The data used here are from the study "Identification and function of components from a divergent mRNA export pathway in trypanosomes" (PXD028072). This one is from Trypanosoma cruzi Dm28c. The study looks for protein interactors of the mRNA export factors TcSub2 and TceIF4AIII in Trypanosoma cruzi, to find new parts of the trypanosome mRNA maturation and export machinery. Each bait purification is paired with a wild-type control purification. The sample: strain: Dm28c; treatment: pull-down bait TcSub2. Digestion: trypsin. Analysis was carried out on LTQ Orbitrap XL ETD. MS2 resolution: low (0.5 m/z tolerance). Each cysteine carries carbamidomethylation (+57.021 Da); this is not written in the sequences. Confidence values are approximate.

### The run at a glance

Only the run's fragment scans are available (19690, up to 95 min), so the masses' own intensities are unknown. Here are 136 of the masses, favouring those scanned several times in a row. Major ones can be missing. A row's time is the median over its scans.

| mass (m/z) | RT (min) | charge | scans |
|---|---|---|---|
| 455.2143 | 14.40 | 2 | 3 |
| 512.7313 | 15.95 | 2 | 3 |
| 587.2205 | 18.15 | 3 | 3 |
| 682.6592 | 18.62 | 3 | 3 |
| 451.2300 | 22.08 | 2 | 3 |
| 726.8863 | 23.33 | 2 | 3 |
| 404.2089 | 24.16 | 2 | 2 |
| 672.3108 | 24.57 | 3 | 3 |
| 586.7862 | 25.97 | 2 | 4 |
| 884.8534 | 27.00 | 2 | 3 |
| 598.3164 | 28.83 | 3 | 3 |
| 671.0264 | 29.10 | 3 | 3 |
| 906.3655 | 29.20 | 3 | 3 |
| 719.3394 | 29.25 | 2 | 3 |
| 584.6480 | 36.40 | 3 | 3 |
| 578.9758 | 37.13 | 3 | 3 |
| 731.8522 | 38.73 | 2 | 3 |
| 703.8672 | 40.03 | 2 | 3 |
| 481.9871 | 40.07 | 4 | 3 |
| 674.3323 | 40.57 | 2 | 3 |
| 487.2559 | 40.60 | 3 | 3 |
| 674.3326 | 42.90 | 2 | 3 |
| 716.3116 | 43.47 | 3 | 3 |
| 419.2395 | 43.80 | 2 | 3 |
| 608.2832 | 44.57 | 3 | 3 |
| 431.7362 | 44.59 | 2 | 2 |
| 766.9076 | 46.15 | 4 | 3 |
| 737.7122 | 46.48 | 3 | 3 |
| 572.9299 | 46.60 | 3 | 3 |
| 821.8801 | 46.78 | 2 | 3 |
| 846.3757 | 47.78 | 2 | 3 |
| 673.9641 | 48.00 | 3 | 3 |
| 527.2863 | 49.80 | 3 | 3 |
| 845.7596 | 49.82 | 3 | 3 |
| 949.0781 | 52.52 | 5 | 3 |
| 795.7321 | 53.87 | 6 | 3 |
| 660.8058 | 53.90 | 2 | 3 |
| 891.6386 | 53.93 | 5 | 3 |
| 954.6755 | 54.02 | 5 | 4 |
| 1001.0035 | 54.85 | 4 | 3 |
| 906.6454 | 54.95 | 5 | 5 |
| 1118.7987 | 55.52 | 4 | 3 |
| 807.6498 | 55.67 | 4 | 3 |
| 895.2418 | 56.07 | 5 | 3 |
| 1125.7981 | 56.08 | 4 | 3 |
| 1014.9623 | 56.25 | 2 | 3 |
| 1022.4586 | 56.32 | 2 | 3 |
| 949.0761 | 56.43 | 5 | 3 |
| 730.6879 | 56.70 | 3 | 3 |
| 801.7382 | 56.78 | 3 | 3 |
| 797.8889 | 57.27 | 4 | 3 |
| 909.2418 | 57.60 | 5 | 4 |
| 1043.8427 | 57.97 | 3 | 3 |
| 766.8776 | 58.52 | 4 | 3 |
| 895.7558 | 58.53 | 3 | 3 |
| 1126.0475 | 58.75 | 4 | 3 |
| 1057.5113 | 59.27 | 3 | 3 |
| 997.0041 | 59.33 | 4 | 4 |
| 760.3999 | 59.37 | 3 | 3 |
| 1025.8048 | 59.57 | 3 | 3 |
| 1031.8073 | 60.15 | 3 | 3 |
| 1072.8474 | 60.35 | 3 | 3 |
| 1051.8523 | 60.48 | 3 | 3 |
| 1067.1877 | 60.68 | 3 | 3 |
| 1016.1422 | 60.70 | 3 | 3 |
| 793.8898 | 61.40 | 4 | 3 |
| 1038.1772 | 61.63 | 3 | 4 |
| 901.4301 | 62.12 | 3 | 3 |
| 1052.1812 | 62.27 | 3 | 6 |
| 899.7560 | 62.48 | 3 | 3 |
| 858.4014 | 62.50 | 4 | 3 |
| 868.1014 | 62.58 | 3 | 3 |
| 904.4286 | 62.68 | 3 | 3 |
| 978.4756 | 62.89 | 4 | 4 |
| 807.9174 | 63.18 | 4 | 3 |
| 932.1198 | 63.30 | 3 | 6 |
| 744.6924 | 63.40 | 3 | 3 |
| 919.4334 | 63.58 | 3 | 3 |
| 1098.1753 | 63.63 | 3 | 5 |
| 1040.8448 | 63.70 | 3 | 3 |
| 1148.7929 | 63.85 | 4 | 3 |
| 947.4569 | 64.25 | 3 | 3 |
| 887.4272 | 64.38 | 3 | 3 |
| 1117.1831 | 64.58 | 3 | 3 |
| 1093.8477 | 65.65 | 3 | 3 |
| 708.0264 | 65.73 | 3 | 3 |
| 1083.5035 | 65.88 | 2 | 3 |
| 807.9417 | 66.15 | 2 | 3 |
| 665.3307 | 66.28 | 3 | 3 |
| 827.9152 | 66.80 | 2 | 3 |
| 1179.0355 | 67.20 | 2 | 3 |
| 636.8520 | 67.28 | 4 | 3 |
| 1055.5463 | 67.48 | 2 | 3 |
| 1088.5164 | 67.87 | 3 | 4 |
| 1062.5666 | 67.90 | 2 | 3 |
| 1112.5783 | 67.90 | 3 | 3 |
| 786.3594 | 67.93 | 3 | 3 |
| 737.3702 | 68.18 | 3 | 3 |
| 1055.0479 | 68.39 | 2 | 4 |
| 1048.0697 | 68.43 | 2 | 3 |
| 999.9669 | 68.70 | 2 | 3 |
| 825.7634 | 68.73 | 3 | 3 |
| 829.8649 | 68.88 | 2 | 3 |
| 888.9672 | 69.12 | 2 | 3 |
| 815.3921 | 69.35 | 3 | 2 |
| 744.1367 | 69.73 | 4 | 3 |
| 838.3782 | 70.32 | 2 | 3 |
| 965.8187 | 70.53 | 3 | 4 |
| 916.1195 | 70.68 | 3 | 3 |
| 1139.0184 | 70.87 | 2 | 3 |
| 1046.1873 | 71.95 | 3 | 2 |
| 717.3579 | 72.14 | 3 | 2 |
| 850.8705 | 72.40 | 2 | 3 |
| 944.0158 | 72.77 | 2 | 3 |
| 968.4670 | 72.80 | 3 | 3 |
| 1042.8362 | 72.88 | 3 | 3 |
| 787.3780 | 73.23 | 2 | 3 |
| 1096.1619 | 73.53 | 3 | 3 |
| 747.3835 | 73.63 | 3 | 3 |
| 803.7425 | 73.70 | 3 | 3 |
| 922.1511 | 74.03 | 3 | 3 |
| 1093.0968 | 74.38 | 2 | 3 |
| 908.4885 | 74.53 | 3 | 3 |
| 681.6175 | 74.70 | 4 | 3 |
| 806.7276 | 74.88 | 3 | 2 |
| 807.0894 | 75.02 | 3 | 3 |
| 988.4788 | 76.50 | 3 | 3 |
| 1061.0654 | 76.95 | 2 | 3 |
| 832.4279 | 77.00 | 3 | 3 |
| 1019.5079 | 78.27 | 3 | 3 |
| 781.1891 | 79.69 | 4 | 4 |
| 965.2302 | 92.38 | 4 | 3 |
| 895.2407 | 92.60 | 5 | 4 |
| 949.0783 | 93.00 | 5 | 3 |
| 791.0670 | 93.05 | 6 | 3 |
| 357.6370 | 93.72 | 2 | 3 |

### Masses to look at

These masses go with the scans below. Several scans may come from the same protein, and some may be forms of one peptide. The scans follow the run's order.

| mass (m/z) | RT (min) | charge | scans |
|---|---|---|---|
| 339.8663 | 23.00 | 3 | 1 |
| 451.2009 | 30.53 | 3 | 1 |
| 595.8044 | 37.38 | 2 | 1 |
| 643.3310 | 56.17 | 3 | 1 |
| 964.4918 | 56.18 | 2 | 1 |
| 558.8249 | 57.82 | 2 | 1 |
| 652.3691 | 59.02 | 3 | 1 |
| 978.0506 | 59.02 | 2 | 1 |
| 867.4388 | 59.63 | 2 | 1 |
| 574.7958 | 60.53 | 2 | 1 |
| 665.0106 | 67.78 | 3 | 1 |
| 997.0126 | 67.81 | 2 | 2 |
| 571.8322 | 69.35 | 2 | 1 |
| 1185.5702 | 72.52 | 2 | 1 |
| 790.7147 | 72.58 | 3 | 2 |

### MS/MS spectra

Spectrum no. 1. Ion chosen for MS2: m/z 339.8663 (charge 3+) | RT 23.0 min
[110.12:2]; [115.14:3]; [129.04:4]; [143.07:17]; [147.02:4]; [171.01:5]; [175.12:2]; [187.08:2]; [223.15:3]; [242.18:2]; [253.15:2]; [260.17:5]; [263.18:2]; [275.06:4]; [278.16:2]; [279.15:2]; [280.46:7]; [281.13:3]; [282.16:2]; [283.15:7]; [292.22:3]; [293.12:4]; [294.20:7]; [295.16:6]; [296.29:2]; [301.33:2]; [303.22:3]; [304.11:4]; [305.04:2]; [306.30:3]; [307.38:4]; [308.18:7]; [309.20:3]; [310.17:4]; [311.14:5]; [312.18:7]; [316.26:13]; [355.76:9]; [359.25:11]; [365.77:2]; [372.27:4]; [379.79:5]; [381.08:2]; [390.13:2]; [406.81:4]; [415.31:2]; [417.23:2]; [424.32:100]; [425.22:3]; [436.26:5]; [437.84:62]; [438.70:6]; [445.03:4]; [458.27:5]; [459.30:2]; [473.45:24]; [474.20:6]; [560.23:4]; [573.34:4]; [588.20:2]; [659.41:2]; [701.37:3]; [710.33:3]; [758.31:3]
Fragment ions: {"y1 +K": 147.02, "y2 +L": 260.17, "y3 +V": 359.25, "y4 +V": 458.27, "y5 +D": 573.34, "y6 +H": 710.33, "y6^2": 355.76, "y7^2 +H": 424.32, "y8^2 +V": 473.45, "y8^3": 316.26, "b2 +AV": 171.01, "b3 +H": 308.18, "b5 +HD": 560.23, "b7 +VV": 758.31, "b8^2 +L": 436.26, "y2-H2O": 242.18, "a2": 143.07, "immonium H": 110.12, "y4 M+1": 459.30}
Potential peptides:
* AVHHDVVLK (prob. 99%)
From: 3-methylcrotonyl-CoA carboxylase (TCDM_09279, V5BA95)

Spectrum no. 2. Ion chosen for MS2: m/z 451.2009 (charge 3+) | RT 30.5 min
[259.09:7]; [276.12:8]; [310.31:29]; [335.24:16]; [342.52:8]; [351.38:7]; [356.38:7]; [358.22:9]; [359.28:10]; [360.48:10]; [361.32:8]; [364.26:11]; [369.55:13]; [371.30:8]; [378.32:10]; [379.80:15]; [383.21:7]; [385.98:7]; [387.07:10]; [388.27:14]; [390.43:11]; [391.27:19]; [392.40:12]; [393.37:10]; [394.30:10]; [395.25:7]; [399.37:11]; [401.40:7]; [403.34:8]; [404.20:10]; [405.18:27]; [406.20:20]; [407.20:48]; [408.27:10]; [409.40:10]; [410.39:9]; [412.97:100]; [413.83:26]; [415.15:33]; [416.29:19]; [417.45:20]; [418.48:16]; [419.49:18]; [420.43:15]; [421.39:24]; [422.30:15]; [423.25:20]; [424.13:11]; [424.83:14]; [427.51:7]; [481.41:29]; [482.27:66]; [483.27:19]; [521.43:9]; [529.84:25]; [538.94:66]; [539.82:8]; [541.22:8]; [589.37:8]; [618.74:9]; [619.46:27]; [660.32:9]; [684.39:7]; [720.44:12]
Fragment ions: {"y2 +CR": 335.24, "y3 +F": 482.27, "y4 +H": 619.46, "y5 +T": 720.44, "y6^2 +L": 417.45, "y7^2 +K": 481.41, "y8^2 +D": 538.94, "y9^3 +C": 412.97, "b2 +DC": 276.12, "b3 +D": 391.27, "b9^2": 589.37, "y3 M+1": 483.27}
Potential peptides:
* DCDKLTHFCR (prob. 99%)
From: 3-methylcrotonyl-CoA carboxylase (TCDM_09279, V5BA95)

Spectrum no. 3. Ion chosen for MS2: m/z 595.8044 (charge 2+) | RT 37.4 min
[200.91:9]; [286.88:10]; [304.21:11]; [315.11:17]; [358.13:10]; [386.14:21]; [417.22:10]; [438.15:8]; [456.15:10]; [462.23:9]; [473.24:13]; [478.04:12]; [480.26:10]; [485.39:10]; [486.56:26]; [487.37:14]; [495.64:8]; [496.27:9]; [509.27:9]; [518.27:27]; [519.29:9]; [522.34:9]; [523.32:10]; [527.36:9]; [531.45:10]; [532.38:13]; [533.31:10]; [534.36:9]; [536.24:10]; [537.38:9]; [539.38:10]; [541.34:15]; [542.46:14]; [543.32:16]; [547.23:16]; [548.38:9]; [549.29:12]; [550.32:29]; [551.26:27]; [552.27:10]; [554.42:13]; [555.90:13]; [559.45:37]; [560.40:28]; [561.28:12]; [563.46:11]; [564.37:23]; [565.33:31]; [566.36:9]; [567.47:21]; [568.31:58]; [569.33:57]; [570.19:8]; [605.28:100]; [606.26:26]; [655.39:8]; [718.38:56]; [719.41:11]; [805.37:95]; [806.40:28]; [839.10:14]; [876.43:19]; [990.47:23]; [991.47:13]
Fragment ions: {"y2 +ER": 304.21, "y3 +L": 417.22, "y4 +T": 518.27, "y5 +S": 605.28, "y6 +L": 718.38, "y7 +S": 805.37, "y8 +A": 876.43, "y9 +N": 990.47, "y9^2": 495.64, "b2 +AE": 200.91, "b3 +N": 315.11, "b4 +A": 386.14, "b5 +S": 473.24, "b5-NH3": 456.15, "b6-H2O": 568.31, "a4": 358.13, "y4 M+1": 519.29, "y5 M+1": 606.26, "y6 M+1": 719.41, "y7 M+1": 806.40, "y9 M+1": 991.47}
Potential peptides:
* AENASLSTLER (prob. 99%)
From: 3-methylcrotonyl-CoA carboxylase (TCDM_09279, V5BA95)

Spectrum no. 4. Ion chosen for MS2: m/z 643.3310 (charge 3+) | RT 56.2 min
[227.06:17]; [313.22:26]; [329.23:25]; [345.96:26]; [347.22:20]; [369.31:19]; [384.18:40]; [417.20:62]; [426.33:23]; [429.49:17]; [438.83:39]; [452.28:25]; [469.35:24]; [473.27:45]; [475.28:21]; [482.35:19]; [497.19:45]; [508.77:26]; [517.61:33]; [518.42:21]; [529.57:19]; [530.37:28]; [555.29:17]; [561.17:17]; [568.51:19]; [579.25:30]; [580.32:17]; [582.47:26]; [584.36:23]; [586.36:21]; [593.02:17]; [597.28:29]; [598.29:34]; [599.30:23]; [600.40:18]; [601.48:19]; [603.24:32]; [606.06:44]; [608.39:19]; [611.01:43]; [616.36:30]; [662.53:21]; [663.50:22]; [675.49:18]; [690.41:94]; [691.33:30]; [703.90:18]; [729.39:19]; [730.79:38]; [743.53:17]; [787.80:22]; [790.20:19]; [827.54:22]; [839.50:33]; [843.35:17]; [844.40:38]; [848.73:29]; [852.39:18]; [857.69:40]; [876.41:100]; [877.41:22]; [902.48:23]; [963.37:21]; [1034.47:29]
Fragment ions: {"y3 +SLK": 347.22, "y4 +Q": 475.28, "y5 +Q": 603.24, "y6 +S": 690.41, "y7 +W": 876.41, "y9 +SA": 1034.47, "y10^2 +T": 568.51, "y12^2 +LT": 675.49, "y15^2 +SNY": 857.69, "b5": 579.25, "b12^2": 663.50, "b9-H2O^2": 482.35, "b11-H2O^2": 611.01, "b8-H2O^2 or y7^2": 438.83, "y6 M+1": 691.33, "y7 M+1": 877.41}
Potential peptides:
* TLSNYLTTSAWSQQSLK (prob. 99%)
From: 3-methylcrotonyl-CoA carboxylase (TCDM_09279, V5BA95)

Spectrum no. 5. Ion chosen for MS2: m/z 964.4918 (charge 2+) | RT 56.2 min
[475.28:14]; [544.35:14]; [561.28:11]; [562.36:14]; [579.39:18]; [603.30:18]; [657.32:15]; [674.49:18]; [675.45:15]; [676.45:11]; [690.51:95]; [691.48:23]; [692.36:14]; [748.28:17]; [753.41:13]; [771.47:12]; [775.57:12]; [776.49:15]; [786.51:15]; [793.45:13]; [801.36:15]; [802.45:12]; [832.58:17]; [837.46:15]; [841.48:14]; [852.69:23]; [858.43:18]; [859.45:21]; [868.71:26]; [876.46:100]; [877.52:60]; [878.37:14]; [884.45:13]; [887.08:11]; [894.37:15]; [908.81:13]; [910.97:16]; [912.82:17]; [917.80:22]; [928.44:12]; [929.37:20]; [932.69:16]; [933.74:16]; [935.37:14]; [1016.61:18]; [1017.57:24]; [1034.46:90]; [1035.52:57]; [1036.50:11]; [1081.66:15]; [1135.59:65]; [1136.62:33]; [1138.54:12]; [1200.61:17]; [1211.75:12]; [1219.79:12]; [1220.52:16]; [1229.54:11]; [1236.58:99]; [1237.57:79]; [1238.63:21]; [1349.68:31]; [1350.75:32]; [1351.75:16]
Same neutral mass as scan 4, at another charge and at about the same time. Shared peaks include that scan's b5, y4, y5, y6, y7 and y9.
Fragment ions: {"y4": 475.28, "y5 +Q": 603.30, "y6 +S": 690.51, "y7 +W": 876.46, "y9 +SA": 1034.46, "y10 +T": 1135.59, "y11 +T": 1236.58, "y12 +L": 1349.68, "b5": 579.39, "b7 +LT": 793.45, "b8 +T": 894.37, "y7-H2O": 858.43, "y7-NH3": 859.45, "b5-H2O": 561.28, "b5-NH3": 562.36, "b6-H2O": 674.49, "b7-NH3": 776.49, "b11-H2O": 1220.52, "y6 M+1": 691.48, "y7 M+1": 877.52, "y9 M+1": 1035.52, "y10 M+1": 1136.62, "y11 M+1": 1237.57, "y12 M+1": 1350.75}
Potential peptides:
* TLSNYLTTSAWSQQSLK (prob. 99%)
From: 3-methylcrotonyl-CoA carboxylase (TCDM_09279, V5BA95)

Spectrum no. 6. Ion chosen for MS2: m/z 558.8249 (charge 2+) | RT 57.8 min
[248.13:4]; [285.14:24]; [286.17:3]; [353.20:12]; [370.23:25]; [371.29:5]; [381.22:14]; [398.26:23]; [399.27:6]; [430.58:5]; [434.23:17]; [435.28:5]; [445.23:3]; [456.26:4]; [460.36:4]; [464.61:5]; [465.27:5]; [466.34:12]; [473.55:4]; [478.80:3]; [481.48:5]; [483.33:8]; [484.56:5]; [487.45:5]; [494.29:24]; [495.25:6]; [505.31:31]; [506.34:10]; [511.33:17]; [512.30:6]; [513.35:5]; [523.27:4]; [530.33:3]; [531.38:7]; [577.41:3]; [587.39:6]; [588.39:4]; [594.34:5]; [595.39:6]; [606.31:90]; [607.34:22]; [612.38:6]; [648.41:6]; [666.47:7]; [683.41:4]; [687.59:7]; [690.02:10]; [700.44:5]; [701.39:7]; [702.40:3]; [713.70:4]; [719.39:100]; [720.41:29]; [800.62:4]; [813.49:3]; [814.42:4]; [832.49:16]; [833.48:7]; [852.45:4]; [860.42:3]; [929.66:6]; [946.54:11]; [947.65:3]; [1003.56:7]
Fragment ions: {"y2 +TK": 248.13, "y3 +W": 434.23, "y4 +A": 505.31, "y5 +T": 606.31, "y6 +L": 719.39, "y7 +L": 832.49, "y8 +N": 946.54, "y9 +G": 1003.56, "b3 +LGN": 285.14, "b4 +L": 398.26, "b5 +L": 511.33, "b6 +T": 612.38, "b7 +A": 683.41, "y6-H2O": 701.39, "y7-H2O": 814.42, "b4-NH3": 381.22, "b5-NH3": 494.29, "b6-H2O": 594.34, "b6-NH3": 595.39, "b7-NH3": 666.47, "b8-NH3": 852.45, "a4": 370.23, "a5": 483.33, "b4 M+1": 399.27, "y3 M+1": 435.28, "b5-NH3 M+1": 495.25, "y4 M+1": 506.34, "b5 M+1": 512.30, "y5 M+1": 607.34, "y6 M+1": 720.41, "y7 M+1": 833.48, "y8 M+1": 947.65}
Potential peptides:
* LGNLLTAWTK (prob. 99%)
From: 3-methylcrotonyl-CoA carboxylase (TCDM_09279, V5BA95)

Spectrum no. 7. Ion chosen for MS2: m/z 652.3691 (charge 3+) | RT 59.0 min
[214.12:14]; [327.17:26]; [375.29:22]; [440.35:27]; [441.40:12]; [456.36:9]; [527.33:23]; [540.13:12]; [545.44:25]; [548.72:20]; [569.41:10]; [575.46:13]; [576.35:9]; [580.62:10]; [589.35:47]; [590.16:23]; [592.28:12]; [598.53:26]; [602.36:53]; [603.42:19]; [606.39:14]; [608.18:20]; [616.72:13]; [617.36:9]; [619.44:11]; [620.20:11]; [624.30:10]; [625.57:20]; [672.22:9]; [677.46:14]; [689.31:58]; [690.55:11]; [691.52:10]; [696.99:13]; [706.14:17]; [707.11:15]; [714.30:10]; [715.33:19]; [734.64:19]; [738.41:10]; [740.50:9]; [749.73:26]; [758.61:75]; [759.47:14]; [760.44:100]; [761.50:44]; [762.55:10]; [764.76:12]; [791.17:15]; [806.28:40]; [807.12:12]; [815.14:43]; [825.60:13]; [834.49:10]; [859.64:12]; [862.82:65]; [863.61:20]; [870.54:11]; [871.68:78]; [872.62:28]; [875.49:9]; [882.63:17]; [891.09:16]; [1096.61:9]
Fragment ions: {"y3 +SLR": 375.29, "y5 +GL": 545.44, "y6 +G": 602.36, "y7 +S": 689.31, "y8 +A": 760.44, "y9 +V": 859.64, "y16^2": 758.61, "y17^2 +L": 815.14, "y18^2 +L": 871.68, "b2 +NV": 214.12, "b3 +L": 327.17, "b4 +L": 440.35, "b5 +S": 527.33, "b6 +P": 624.30, "b11": 1096.61, "b11^2": 548.72, "b12^2 +V": 598.53, "b14^2 +AS": 677.46, "b16^2 +GG": 734.64, "b17^2 +L": 791.17, "b18^2 +S": 834.49, "b19^2 +L": 891.09, "b6-H2O": 606.39, "b12-H2O^2": 589.35, "b15-H2O^2": 696.99, "b18-H2O^2": 825.60, "b15^2 or y15-H2O^2": 706.14, "y6 M+1": 603.42, "y8 M+1": 761.50}
Potential peptides:
* NVLLSPVTGNTVASGGLSLR (prob. 99%)
From: 3-methylcrotonyl-CoA carboxylase (TCDM_09279, V5BA95)

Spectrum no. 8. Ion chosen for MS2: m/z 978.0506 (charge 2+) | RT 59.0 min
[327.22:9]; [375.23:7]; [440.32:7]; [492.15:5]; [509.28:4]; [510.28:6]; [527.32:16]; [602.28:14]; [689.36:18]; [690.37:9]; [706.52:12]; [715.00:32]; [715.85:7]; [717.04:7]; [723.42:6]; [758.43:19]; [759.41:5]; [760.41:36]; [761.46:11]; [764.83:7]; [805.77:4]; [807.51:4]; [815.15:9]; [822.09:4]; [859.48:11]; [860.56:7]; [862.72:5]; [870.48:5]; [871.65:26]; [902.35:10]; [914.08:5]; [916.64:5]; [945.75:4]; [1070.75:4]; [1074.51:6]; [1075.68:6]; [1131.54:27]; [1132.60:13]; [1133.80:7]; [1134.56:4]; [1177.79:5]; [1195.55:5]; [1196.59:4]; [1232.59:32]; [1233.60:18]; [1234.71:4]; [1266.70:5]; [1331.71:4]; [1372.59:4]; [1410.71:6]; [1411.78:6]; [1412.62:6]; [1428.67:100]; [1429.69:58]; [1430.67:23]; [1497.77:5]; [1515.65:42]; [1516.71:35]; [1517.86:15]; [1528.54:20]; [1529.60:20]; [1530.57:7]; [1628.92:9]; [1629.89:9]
Same neutral mass as scan 7, at another charge and at about the same time. Shared peaks include scan 7's y3, y6, y7, y8, y9, y16^2, y17^2 and y18^2.
Fragment ions: {"y3 +SLR": 375.23, "y6 +GGL": 602.28, "y7 +S": 689.36, "y8 +A": 760.41, "y9 +V": 859.48, "y11 +NT": 1074.51, "y12 +G": 1131.54, "y13 +T": 1232.59, "y14 +V": 1331.71, "y15 +P": 1428.67, "y15^2": 715.00, "y16 +S": 1515.65, "y16^2": 758.43, "y17 +L": 1628.92, "y17^2": 815.15, "y18^2 +L": 871.65, "b3 +NVL": 327.22, "b4 +L": 440.32, "b5 +S": 527.32, "b7 +PV": 723.42, "b12": 1195.55, "b13 +A": 1266.70, "y16-H2O": 1497.77, "b5-H2O": 509.28, "b5-NH3": 510.28, "b8-NH3": 807.51, "y7 M+1": 690.37, "y8 M+1": 761.46, "y9 M+1": 860.56, "y12 M+1": 1132.60, "b12 M+1": 1196.59, "y13 M+1": 1233.60, "y15 M+1": 1429.69, "y16 M+1": 1516.71, "y17 M+1": 1629.89}
Potential peptides:
* NVLLSPVTGNTVASGGLSLR (prob. 99%)
From: 3-methylcrotonyl-CoA carboxylase (TCDM_09279, V5BA95)

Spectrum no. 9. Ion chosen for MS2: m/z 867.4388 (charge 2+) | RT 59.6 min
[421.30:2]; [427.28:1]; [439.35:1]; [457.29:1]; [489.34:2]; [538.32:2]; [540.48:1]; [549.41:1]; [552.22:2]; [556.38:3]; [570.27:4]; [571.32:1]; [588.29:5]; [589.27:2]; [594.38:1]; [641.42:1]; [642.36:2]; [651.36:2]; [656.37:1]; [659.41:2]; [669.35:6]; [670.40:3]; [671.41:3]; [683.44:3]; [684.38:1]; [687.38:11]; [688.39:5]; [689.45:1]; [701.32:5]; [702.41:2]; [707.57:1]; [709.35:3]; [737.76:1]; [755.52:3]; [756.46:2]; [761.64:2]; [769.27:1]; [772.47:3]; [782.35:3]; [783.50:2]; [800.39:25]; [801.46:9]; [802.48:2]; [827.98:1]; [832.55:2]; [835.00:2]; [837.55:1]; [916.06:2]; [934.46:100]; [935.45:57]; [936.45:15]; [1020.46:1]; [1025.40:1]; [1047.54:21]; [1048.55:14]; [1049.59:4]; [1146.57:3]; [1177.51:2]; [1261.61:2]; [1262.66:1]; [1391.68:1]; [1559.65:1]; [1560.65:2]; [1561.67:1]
Fragment ions: {"y3 +FVR": 421.30, "y5 +CQ": 709.35, "y7 +PQ": 934.46, "y8 +L": 1047.54, "y9 +V": 1146.57, "y10 +D": 1261.61, "b5": 588.29, "b6 +V": 687.38, "b7 +L": 800.39, "b5-H2O": 570.27, "b6-H2O": 669.35, "b7-H2O": 782.35, "a7": 772.47, "b5-H2O M+1": 571.32, "b5 M+1": 589.27, "b6-H2O M+1": 670.40, "b6 M+1": 688.39, "b7-H2O M+1": 783.50, "b7 M+1": 801.46, "y7 M+1": 935.45, "y8 M+1": 1048.55, "y10 M+1": 1262.66}
Potential peptides:
* VLMEDVLPQCQFVR (prob. 99%)
From: 3-methylcrotonyl-CoA carboxylase (TCDM_09279, V5BA95)

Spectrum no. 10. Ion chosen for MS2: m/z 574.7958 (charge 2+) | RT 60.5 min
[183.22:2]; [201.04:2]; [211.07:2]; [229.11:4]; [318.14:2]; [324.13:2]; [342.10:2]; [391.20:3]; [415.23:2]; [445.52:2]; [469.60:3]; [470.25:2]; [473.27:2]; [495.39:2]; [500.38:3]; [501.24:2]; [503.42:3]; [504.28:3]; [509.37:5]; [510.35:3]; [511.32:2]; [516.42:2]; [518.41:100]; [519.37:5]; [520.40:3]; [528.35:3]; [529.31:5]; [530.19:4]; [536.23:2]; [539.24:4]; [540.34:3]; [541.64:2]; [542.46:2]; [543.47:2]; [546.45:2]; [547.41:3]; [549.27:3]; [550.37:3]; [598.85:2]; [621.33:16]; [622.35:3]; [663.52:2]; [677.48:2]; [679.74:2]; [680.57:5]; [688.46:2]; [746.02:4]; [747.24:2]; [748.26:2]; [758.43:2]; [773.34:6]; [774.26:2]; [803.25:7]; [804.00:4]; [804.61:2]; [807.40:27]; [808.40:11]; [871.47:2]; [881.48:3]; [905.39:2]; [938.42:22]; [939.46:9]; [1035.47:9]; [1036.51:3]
Fragment ions: {"y3 +IMK": 391.20, "y5 +TE": 621.33, "y6 +W": 807.40, "y7 +M": 938.42, "y8 +P": 1035.47, "y8^2": 518.41, "b4": 528.35, "b6 +TE": 758.43, "b7 +I": 871.47, "b3-H2O": 324.13, "y5 M+1": 622.35, "y6 M+1": 808.40, "y7 M+1": 939.46, "y8 M+1": 1036.51}
Potential peptides:
* LPMWTEIMK (prob. 99%)
From: 3-methylcrotonyl-CoA carboxylase (TCDM_09279, V5BA95)

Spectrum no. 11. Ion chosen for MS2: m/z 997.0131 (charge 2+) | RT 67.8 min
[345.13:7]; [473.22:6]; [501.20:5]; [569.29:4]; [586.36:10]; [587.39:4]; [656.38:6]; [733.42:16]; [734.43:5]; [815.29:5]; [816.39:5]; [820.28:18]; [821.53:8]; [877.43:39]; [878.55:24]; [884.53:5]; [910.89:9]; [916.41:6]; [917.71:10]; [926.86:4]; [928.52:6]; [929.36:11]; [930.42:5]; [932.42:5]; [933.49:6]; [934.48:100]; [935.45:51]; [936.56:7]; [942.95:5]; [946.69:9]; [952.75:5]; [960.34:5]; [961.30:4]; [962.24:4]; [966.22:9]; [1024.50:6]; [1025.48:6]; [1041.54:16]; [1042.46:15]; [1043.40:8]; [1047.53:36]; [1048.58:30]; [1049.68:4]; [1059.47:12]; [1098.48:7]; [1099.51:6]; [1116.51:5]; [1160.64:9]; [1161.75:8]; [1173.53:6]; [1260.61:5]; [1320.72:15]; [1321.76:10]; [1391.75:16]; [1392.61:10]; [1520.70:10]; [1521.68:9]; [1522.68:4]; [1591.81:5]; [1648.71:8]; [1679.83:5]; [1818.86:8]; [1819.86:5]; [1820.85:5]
Fragment ions: {"y3 +GLR": 345.13, "y5 +LQ": 586.36, "y6 +F": 733.42, "y7 +S": 820.28, "y8 +G": 877.43, "y9 +G": 934.48, "y10 +L": 1047.53, "y11 +I": 1160.64, "y12 +C": 1320.72, "y13 +A": 1391.75, "y15 +AE": 1591.81, "b10": 1059.47, "b11 +G": 1116.51, "b12 +G": 1173.53, "b13 +S": 1260.61, "b16 +FLQ": 1648.71, "b18 +GL": 1818.86, "y5-NH3": 569.29, "y9-H2O": 916.41, "b7-NH3": 656.38, "b8-H2O": 815.29, "b9-H2O": 928.52, "b9-NH3": 929.36, "b10-H2O": 1041.54, "b11-H2O": 1098.48, "b15 or y14": 1520.70, "y5 M+1": 587.39, "y6 M+1": 734.43, "y8 M+1": 878.55, "b9-NH3 M+1": 930.42, "y9 M+1": 935.45, "y10 M+1": 1048.58, "y11 M+1": 1161.75, "y12 M+1": 1321.76, "y13 M+1": 1392.61, "b18 M+1": 1819.86}
Potential peptides:
* NTVSAEACILGGSFLQGLR (prob. 99%)
From: 3-methylcrotonyl-CoA carboxylase (TCDM_09279, V5BA95)

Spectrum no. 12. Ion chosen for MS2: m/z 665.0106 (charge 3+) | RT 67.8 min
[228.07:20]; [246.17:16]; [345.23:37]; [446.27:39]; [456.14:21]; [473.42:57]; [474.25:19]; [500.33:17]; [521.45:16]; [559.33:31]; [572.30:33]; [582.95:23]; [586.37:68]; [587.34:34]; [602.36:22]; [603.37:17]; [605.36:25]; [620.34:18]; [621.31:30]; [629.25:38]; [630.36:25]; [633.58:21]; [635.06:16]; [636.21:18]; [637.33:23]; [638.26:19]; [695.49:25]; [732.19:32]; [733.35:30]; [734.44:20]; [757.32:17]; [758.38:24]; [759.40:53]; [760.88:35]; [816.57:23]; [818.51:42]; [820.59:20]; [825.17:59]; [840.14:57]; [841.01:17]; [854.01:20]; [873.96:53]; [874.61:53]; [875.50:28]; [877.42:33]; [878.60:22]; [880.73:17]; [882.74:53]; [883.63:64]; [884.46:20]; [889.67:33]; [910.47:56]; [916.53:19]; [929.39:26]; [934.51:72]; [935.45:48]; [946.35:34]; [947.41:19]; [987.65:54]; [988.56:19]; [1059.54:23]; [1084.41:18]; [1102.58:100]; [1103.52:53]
The same neutral mass as scan 11, at another charge and at about the same time. The peaks in common include that scan's b10, y3, y5, y7, y8 and y9.
Fragment ions: {"y3 +GLR": 345.23, "y4 +Q": 473.42, "y5 +L": 586.37, "y7 +SF": 820.59, "y8 +G": 877.42, "y9 +G": 934.51, "y16^2": 840.14, "y17^2 +V": 889.67, "b6": 602.36, "b9 +ACI": 946.35, "b10 +L": 1059.54, "b16^2": 825.17, "b10-H2O^2": 521.45, "b14-H2O^2": 695.49, "b5-NH3 or y4-NH3": 456.14, "y14^2 or b15^2": 760.88, "y4 M+1": 474.25, "y8 M+1": 878.60, "y9 M+1": 935.45, "b9 M+1": 947.41}
Potential peptides:
* NTVSAEACILGGSFLQGLR (prob. 99%)
From: 3-methylcrotonyl-CoA carboxylase (TCDM_09279, V5BA95)

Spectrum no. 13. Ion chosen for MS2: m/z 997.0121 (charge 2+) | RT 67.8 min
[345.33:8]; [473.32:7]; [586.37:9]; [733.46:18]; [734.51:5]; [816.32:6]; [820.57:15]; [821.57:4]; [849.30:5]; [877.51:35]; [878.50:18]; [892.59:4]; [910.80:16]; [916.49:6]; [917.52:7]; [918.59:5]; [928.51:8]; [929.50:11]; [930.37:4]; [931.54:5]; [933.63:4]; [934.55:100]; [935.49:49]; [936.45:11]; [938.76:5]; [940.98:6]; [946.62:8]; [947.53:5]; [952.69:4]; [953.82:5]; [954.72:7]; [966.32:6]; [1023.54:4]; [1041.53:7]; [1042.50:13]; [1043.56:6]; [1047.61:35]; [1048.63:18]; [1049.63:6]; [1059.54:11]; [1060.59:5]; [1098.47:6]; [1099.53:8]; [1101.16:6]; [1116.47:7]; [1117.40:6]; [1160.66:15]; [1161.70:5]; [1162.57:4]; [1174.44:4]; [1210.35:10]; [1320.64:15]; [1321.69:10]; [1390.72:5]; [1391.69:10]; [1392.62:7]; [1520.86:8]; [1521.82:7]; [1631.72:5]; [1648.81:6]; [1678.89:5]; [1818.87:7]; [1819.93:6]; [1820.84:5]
The same neutral mass as scan 12, in a different charge state and at about the same time. Shared peaks include scan 12's b9, b10, y3, y5, y7, y8 and y9.
Fragment ions: {"y3 +GLR": 345.33, "y5 +LQ": 586.37, "y6 +F": 733.46, "y7 +S": 820.57, "y8 +G": 877.51, "y9 +G": 934.55, "y10 +L": 1047.61, "y11 +I": 1160.66, "y12 +C": 1320.64, "y13 +A": 1391.69, "y14 +E": 1520.86, "y16 +SA": 1678.89, "b9": 946.62, "b10 +L": 1059.54, "b11 +G": 1116.47, "b16": 1648.81, "b18 +GL": 1818.87, "y9-H2O": 916.49, "y9-NH3": 917.52, "b8-NH3": 816.32, "b9-H2O": 928.51, "b9-NH3": 929.50, "b10-H2O": 1041.53, "b10-NH3": 1042.50, "b11-H2O": 1098.47, "b11-NH3": 1099.53, "b14-NH3": 1390.72, "b16-NH3": 1631.72, "y6 M+1": 734.51, "y7 M+1": 821.57, "y8 M+1": 878.50, "y9-NH3 M+1": 918.59, "b9-NH3 M+1": 930.37, "y9 M+1": 935.49, "b9 M+1": 947.53, "b10-NH3 M+1": 1043.56, "y10 M+1": 1048.63, "b10 M+1": 1060.59, "y11 M+1": 1161.70, "y12 M+1": 1321.69, "y13 M+1": 1392.62, "y14 M+1": 1521.82, "b18 M+1": 1819.93}
Potential peptides:
* NTVSAEACILGGSFLQGLR (prob. 99%)
From: 3-methylcrotonyl-CoA carboxylase (TCDM_09279, V5BA95)

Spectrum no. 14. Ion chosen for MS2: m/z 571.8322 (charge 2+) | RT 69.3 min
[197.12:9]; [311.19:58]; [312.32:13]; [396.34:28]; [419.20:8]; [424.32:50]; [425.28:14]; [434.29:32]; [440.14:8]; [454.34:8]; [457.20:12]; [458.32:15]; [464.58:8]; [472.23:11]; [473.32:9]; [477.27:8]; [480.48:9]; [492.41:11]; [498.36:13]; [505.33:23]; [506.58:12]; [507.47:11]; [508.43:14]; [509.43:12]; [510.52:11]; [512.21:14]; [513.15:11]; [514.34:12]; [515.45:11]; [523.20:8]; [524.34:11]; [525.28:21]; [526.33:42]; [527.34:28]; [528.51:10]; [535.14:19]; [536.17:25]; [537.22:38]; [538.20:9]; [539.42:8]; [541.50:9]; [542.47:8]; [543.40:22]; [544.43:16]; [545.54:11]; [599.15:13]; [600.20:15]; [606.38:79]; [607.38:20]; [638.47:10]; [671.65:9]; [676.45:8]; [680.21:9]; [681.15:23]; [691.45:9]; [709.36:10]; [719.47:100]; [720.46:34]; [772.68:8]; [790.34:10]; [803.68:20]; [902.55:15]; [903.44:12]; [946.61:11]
Relative to scan 6, the neutral mass is about 26.01 Da heavier. Recurring here: scan 6's y3, y4, y5, y6 and y8. Moved by the same mass: scan 6's b3 to 311.19, b4 to 424.32, b6 to 638.47.
Fragment ions: {"y3 +WTK": 434.29, "y4 +A": 505.33, "y5 +T": 606.38, "y6 +L": 719.47, "y8 +NL": 946.61, "b2 +(+26)-LG": 197.12, "b3 +N": 311.19, "b4 +L": 424.32, "b6 +LT": 638.47, "b7-H2O": 691.45, "a4": 396.34, "b4 M+1": 425.28, "y5 M+1": 607.38, "y6 M+1": 720.46}
Potential peptides:
* (+26)-LGNLLTAWTK (prob. 90%)
From: 3-methylcrotonyl-CoA carboxylase (TCDM_09279, V5BA95)

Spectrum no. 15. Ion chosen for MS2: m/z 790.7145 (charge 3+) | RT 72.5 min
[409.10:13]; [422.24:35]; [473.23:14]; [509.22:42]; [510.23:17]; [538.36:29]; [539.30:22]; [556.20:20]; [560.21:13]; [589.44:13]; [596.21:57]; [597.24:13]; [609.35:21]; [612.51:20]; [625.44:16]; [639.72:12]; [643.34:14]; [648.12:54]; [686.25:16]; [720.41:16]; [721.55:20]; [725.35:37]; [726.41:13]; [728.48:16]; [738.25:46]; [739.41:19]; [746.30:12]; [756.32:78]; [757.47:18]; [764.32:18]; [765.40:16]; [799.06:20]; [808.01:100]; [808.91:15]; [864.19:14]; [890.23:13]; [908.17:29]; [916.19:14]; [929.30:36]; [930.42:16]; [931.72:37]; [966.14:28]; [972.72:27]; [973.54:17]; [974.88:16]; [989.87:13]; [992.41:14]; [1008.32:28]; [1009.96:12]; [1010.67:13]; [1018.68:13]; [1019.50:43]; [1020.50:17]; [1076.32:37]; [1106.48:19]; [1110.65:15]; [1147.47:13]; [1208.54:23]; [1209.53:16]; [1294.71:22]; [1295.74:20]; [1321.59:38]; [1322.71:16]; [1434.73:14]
Fragment ions: {"y3 +SCR": 422.24, "y4 +S": 509.22, "y5 +S": 596.21, "y6 +E": 725.35, "y8 +FG": 929.30, "y9 +F": 1076.32, "y10 +A": 1147.47, "y14^2": 808.01, "y16^2 +SI": 908.17, "y17^2 +E": 972.72, "y18^2 +A": 1008.32, "b5": 556.20, "b6 +S": 643.34, "b7 +I": 756.32, "b10 +PQE": 1110.65, "b11^2 +I": 612.51, "b12 +A": 1294.71, "b12^2": 648.12, "b13^2 +F": 721.55, "b17^2": 931.72, "b18^2 +S": 974.88, "b19^2 +S": 1018.68, "y7-H2O": 764.32, "b5-H2O": 538.36, "b18-H2O^2": 966.14, "y4 M+1": 510.23, "y5 M+1": 597.24, "y6 M+1": 726.41, "b7 M+1": 757.47, "y8 M+1": 930.42, "b12 M+1": 1295.74}
Potential peptides:
* ELLAESIPQEIAFFGESSSCR (prob. 99%)
From: 3-methylcrotonyl-CoA carboxylase (TCDM_09279, V5BA95)

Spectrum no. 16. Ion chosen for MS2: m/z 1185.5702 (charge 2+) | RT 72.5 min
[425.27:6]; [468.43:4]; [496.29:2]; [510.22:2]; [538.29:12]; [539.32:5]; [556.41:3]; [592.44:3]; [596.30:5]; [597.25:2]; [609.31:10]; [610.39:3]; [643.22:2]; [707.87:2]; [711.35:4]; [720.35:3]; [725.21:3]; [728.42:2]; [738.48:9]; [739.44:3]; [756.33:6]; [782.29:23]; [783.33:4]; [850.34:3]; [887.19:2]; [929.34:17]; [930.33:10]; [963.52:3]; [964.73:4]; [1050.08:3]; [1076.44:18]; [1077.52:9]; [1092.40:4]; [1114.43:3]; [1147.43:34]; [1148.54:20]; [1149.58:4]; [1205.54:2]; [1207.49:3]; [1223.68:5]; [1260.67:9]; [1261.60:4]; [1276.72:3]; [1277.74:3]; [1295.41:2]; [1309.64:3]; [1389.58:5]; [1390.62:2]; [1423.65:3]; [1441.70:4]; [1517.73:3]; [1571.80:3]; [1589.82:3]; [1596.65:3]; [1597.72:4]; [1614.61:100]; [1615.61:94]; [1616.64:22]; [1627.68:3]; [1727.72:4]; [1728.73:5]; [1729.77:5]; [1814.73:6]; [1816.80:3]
The same neutral mass as scan 15, in a different charge state and at about the same time. Recurring here: scan 15's b5, b6, b7, y5, y6, y8, y9 and y10.
Fragment ions: {"y5": 596.30, "y6 +E": 725.21, "y7 +G": 782.29, "y8 +F": 929.34, "y9 +F": 1076.44, "y10 +A": 1147.43, "y11 +I": 1260.67, "y12 +E": 1389.58, "y13 +Q": 1517.73, "y14 +P": 1614.61, "y15 +I": 1727.72, "y16 +S": 1814.73, "b5": 556.41, "b6 +S": 643.22, "b7 +I": 756.33, "b11": 1223.68, "b13 +AF": 1441.70, "y14-H2O": 1596.65, "y14-NH3": 1597.72, "b5-H2O": 538.29, "b7-H2O": 738.48, "b9-H2O": 963.52, "b10-H2O": 1092.40, "b11-H2O": 1205.54, "b12-H2O": 1276.72, "b13-H2O": 1423.65, "b14-NH3": 1571.80, "b15-H2O": 1627.68, "a7": 728.42, "b5-H2O M+1": 539.32, "y5 M+1": 597.25, "b7-H2O M+1": 739.44, "y7 M+1": 783.33, "y8 M+1": 930.33, "y9 M+1": 1077.52, "y10 M+1": 1148.54, "y11 M+1": 1261.60, "y12 M+1": 1390.62, "y14 M+1": 1615.61}
Potential peptides:
* ELLAESIPQEIAFFGESSSCR (prob. 99%)
From: 3-methylcrotonyl-CoA carboxylase (TCDM_09279, V5BA95)

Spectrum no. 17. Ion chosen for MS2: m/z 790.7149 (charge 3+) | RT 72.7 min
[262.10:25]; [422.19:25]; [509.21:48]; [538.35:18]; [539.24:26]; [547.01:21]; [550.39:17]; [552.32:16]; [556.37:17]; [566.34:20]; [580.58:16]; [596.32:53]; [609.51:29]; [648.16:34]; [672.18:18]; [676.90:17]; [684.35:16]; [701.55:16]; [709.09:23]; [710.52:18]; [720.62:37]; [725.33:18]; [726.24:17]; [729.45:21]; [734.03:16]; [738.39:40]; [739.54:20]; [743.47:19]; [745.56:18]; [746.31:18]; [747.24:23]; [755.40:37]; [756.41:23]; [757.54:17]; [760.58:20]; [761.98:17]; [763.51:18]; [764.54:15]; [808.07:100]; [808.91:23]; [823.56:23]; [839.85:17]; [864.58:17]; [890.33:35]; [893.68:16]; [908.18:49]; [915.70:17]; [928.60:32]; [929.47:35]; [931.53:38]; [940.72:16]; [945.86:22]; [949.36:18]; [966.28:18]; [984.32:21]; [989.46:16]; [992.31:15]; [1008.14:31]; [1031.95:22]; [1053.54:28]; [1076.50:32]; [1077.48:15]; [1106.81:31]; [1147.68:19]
Same precursor as scan 15 and at about the same time. The peaks in common include scan 15's y4, y5, y6, y8, y9, y14^2, y16^2 and y18^2.
Fragment ions: {"y3 +SCR": 422.19, "y4 +S": 509.21, "y5 +S": 596.32, "y6 +E": 725.33, "y8 +FG": 929.47, "y9 +F": 1076.50, "y14^2": 808.07, "y15^2 +I": 864.58, "y16^2 +S": 908.18, "y18^2 +AE": 1008.14, "b5": 556.37, "b12^2": 648.16, "b15^2 +FFG": 823.56, "b17^2 +ES": 931.53, "b5-H2O": 538.35, "b7-H2O": 738.39, "b10-H2O^2": 547.01, "b7-H2O M+1": 739.54, "y9 M+1": 1077.48}
Potential peptides:
* ELLAESIPQEIAFFGESSSCR (prob. 99%)
From: 3-methylcrotonyl-CoA carboxylase (TCDM_09279, V5BA95)

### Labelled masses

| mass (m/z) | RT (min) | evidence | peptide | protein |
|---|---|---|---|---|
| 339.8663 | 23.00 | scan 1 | AVHHDVVLK | 3-methylcrotonyl-CoA carboxylase (V5BA95) |
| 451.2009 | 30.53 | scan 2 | DCDKLTHFCR | 3-methylcrotonyl-CoA carboxylase (V5BA95) |
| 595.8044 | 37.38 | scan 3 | AENASLSTLER | 3-methylcrotonyl-CoA carboxylase (V5BA95) |
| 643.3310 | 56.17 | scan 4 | TLSNYLTTSAWSQQSLK | 3-methylcrotonyl-CoA carboxylase (V5BA95) |
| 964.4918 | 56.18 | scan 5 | TLSNYLTTSAWSQQSLK | 3-methylcrotonyl-CoA carboxylase (V5BA95) |
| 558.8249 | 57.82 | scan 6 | LGNLLTAWTK | 3-methylcrotonyl-CoA carboxylase (V5BA95) |
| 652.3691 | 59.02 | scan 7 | NVLLSPVTGNTVASGGLSLR | 3-methylcrotonyl-CoA carboxylase (V5BA95) |
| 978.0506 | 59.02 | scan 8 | NVLLSPVTGNTVASGGLSLR | 3-methylcrotonyl-CoA carboxylase (V5BA95) |
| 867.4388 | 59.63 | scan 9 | VLMEDVLPQCQFVR | 3-methylcrotonyl-CoA carboxylase (V5BA95) |
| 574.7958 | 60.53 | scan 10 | LPMWTEIMK | 3-methylcrotonyl-CoA carboxylase (V5BA95) |
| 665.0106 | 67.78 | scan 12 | NTVSAEACILGGSFLQGLR | 3-methylcrotonyl-CoA carboxylase (V5BA95) |
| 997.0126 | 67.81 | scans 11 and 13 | NTVSAEACILGGSFLQGLR | 3-methylcrotonyl-CoA carboxylase (V5BA95) |
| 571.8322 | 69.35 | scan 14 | (+26)-LGNLLTAWTK | 3-methylcrotonyl-CoA carboxylase (V5BA95) |
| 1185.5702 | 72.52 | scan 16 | ELLAESIPQEIAFFGESSSCR | 3-methylcrotonyl-CoA carboxylase (V5BA95) |
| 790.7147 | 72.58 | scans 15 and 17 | ELLAESIPQEIAFFGESSSCR | 3-methylcrotonyl-CoA carboxylase (V5BA95) |

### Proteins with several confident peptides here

- Scans 1, 2, 3, 4, 5, 6, 7, 8, 9, 10, 11, 12, 13, 14, 15, 16 and 17: 10 peptides of 3-methylcrotonyl-CoA carboxylase (TCDM_09279, V5BA95). These scans cover residues 14-23, 44-52, 127-135, 156-174, 179-192, 247-263, 355-405 and 443-453 of its 461 residues.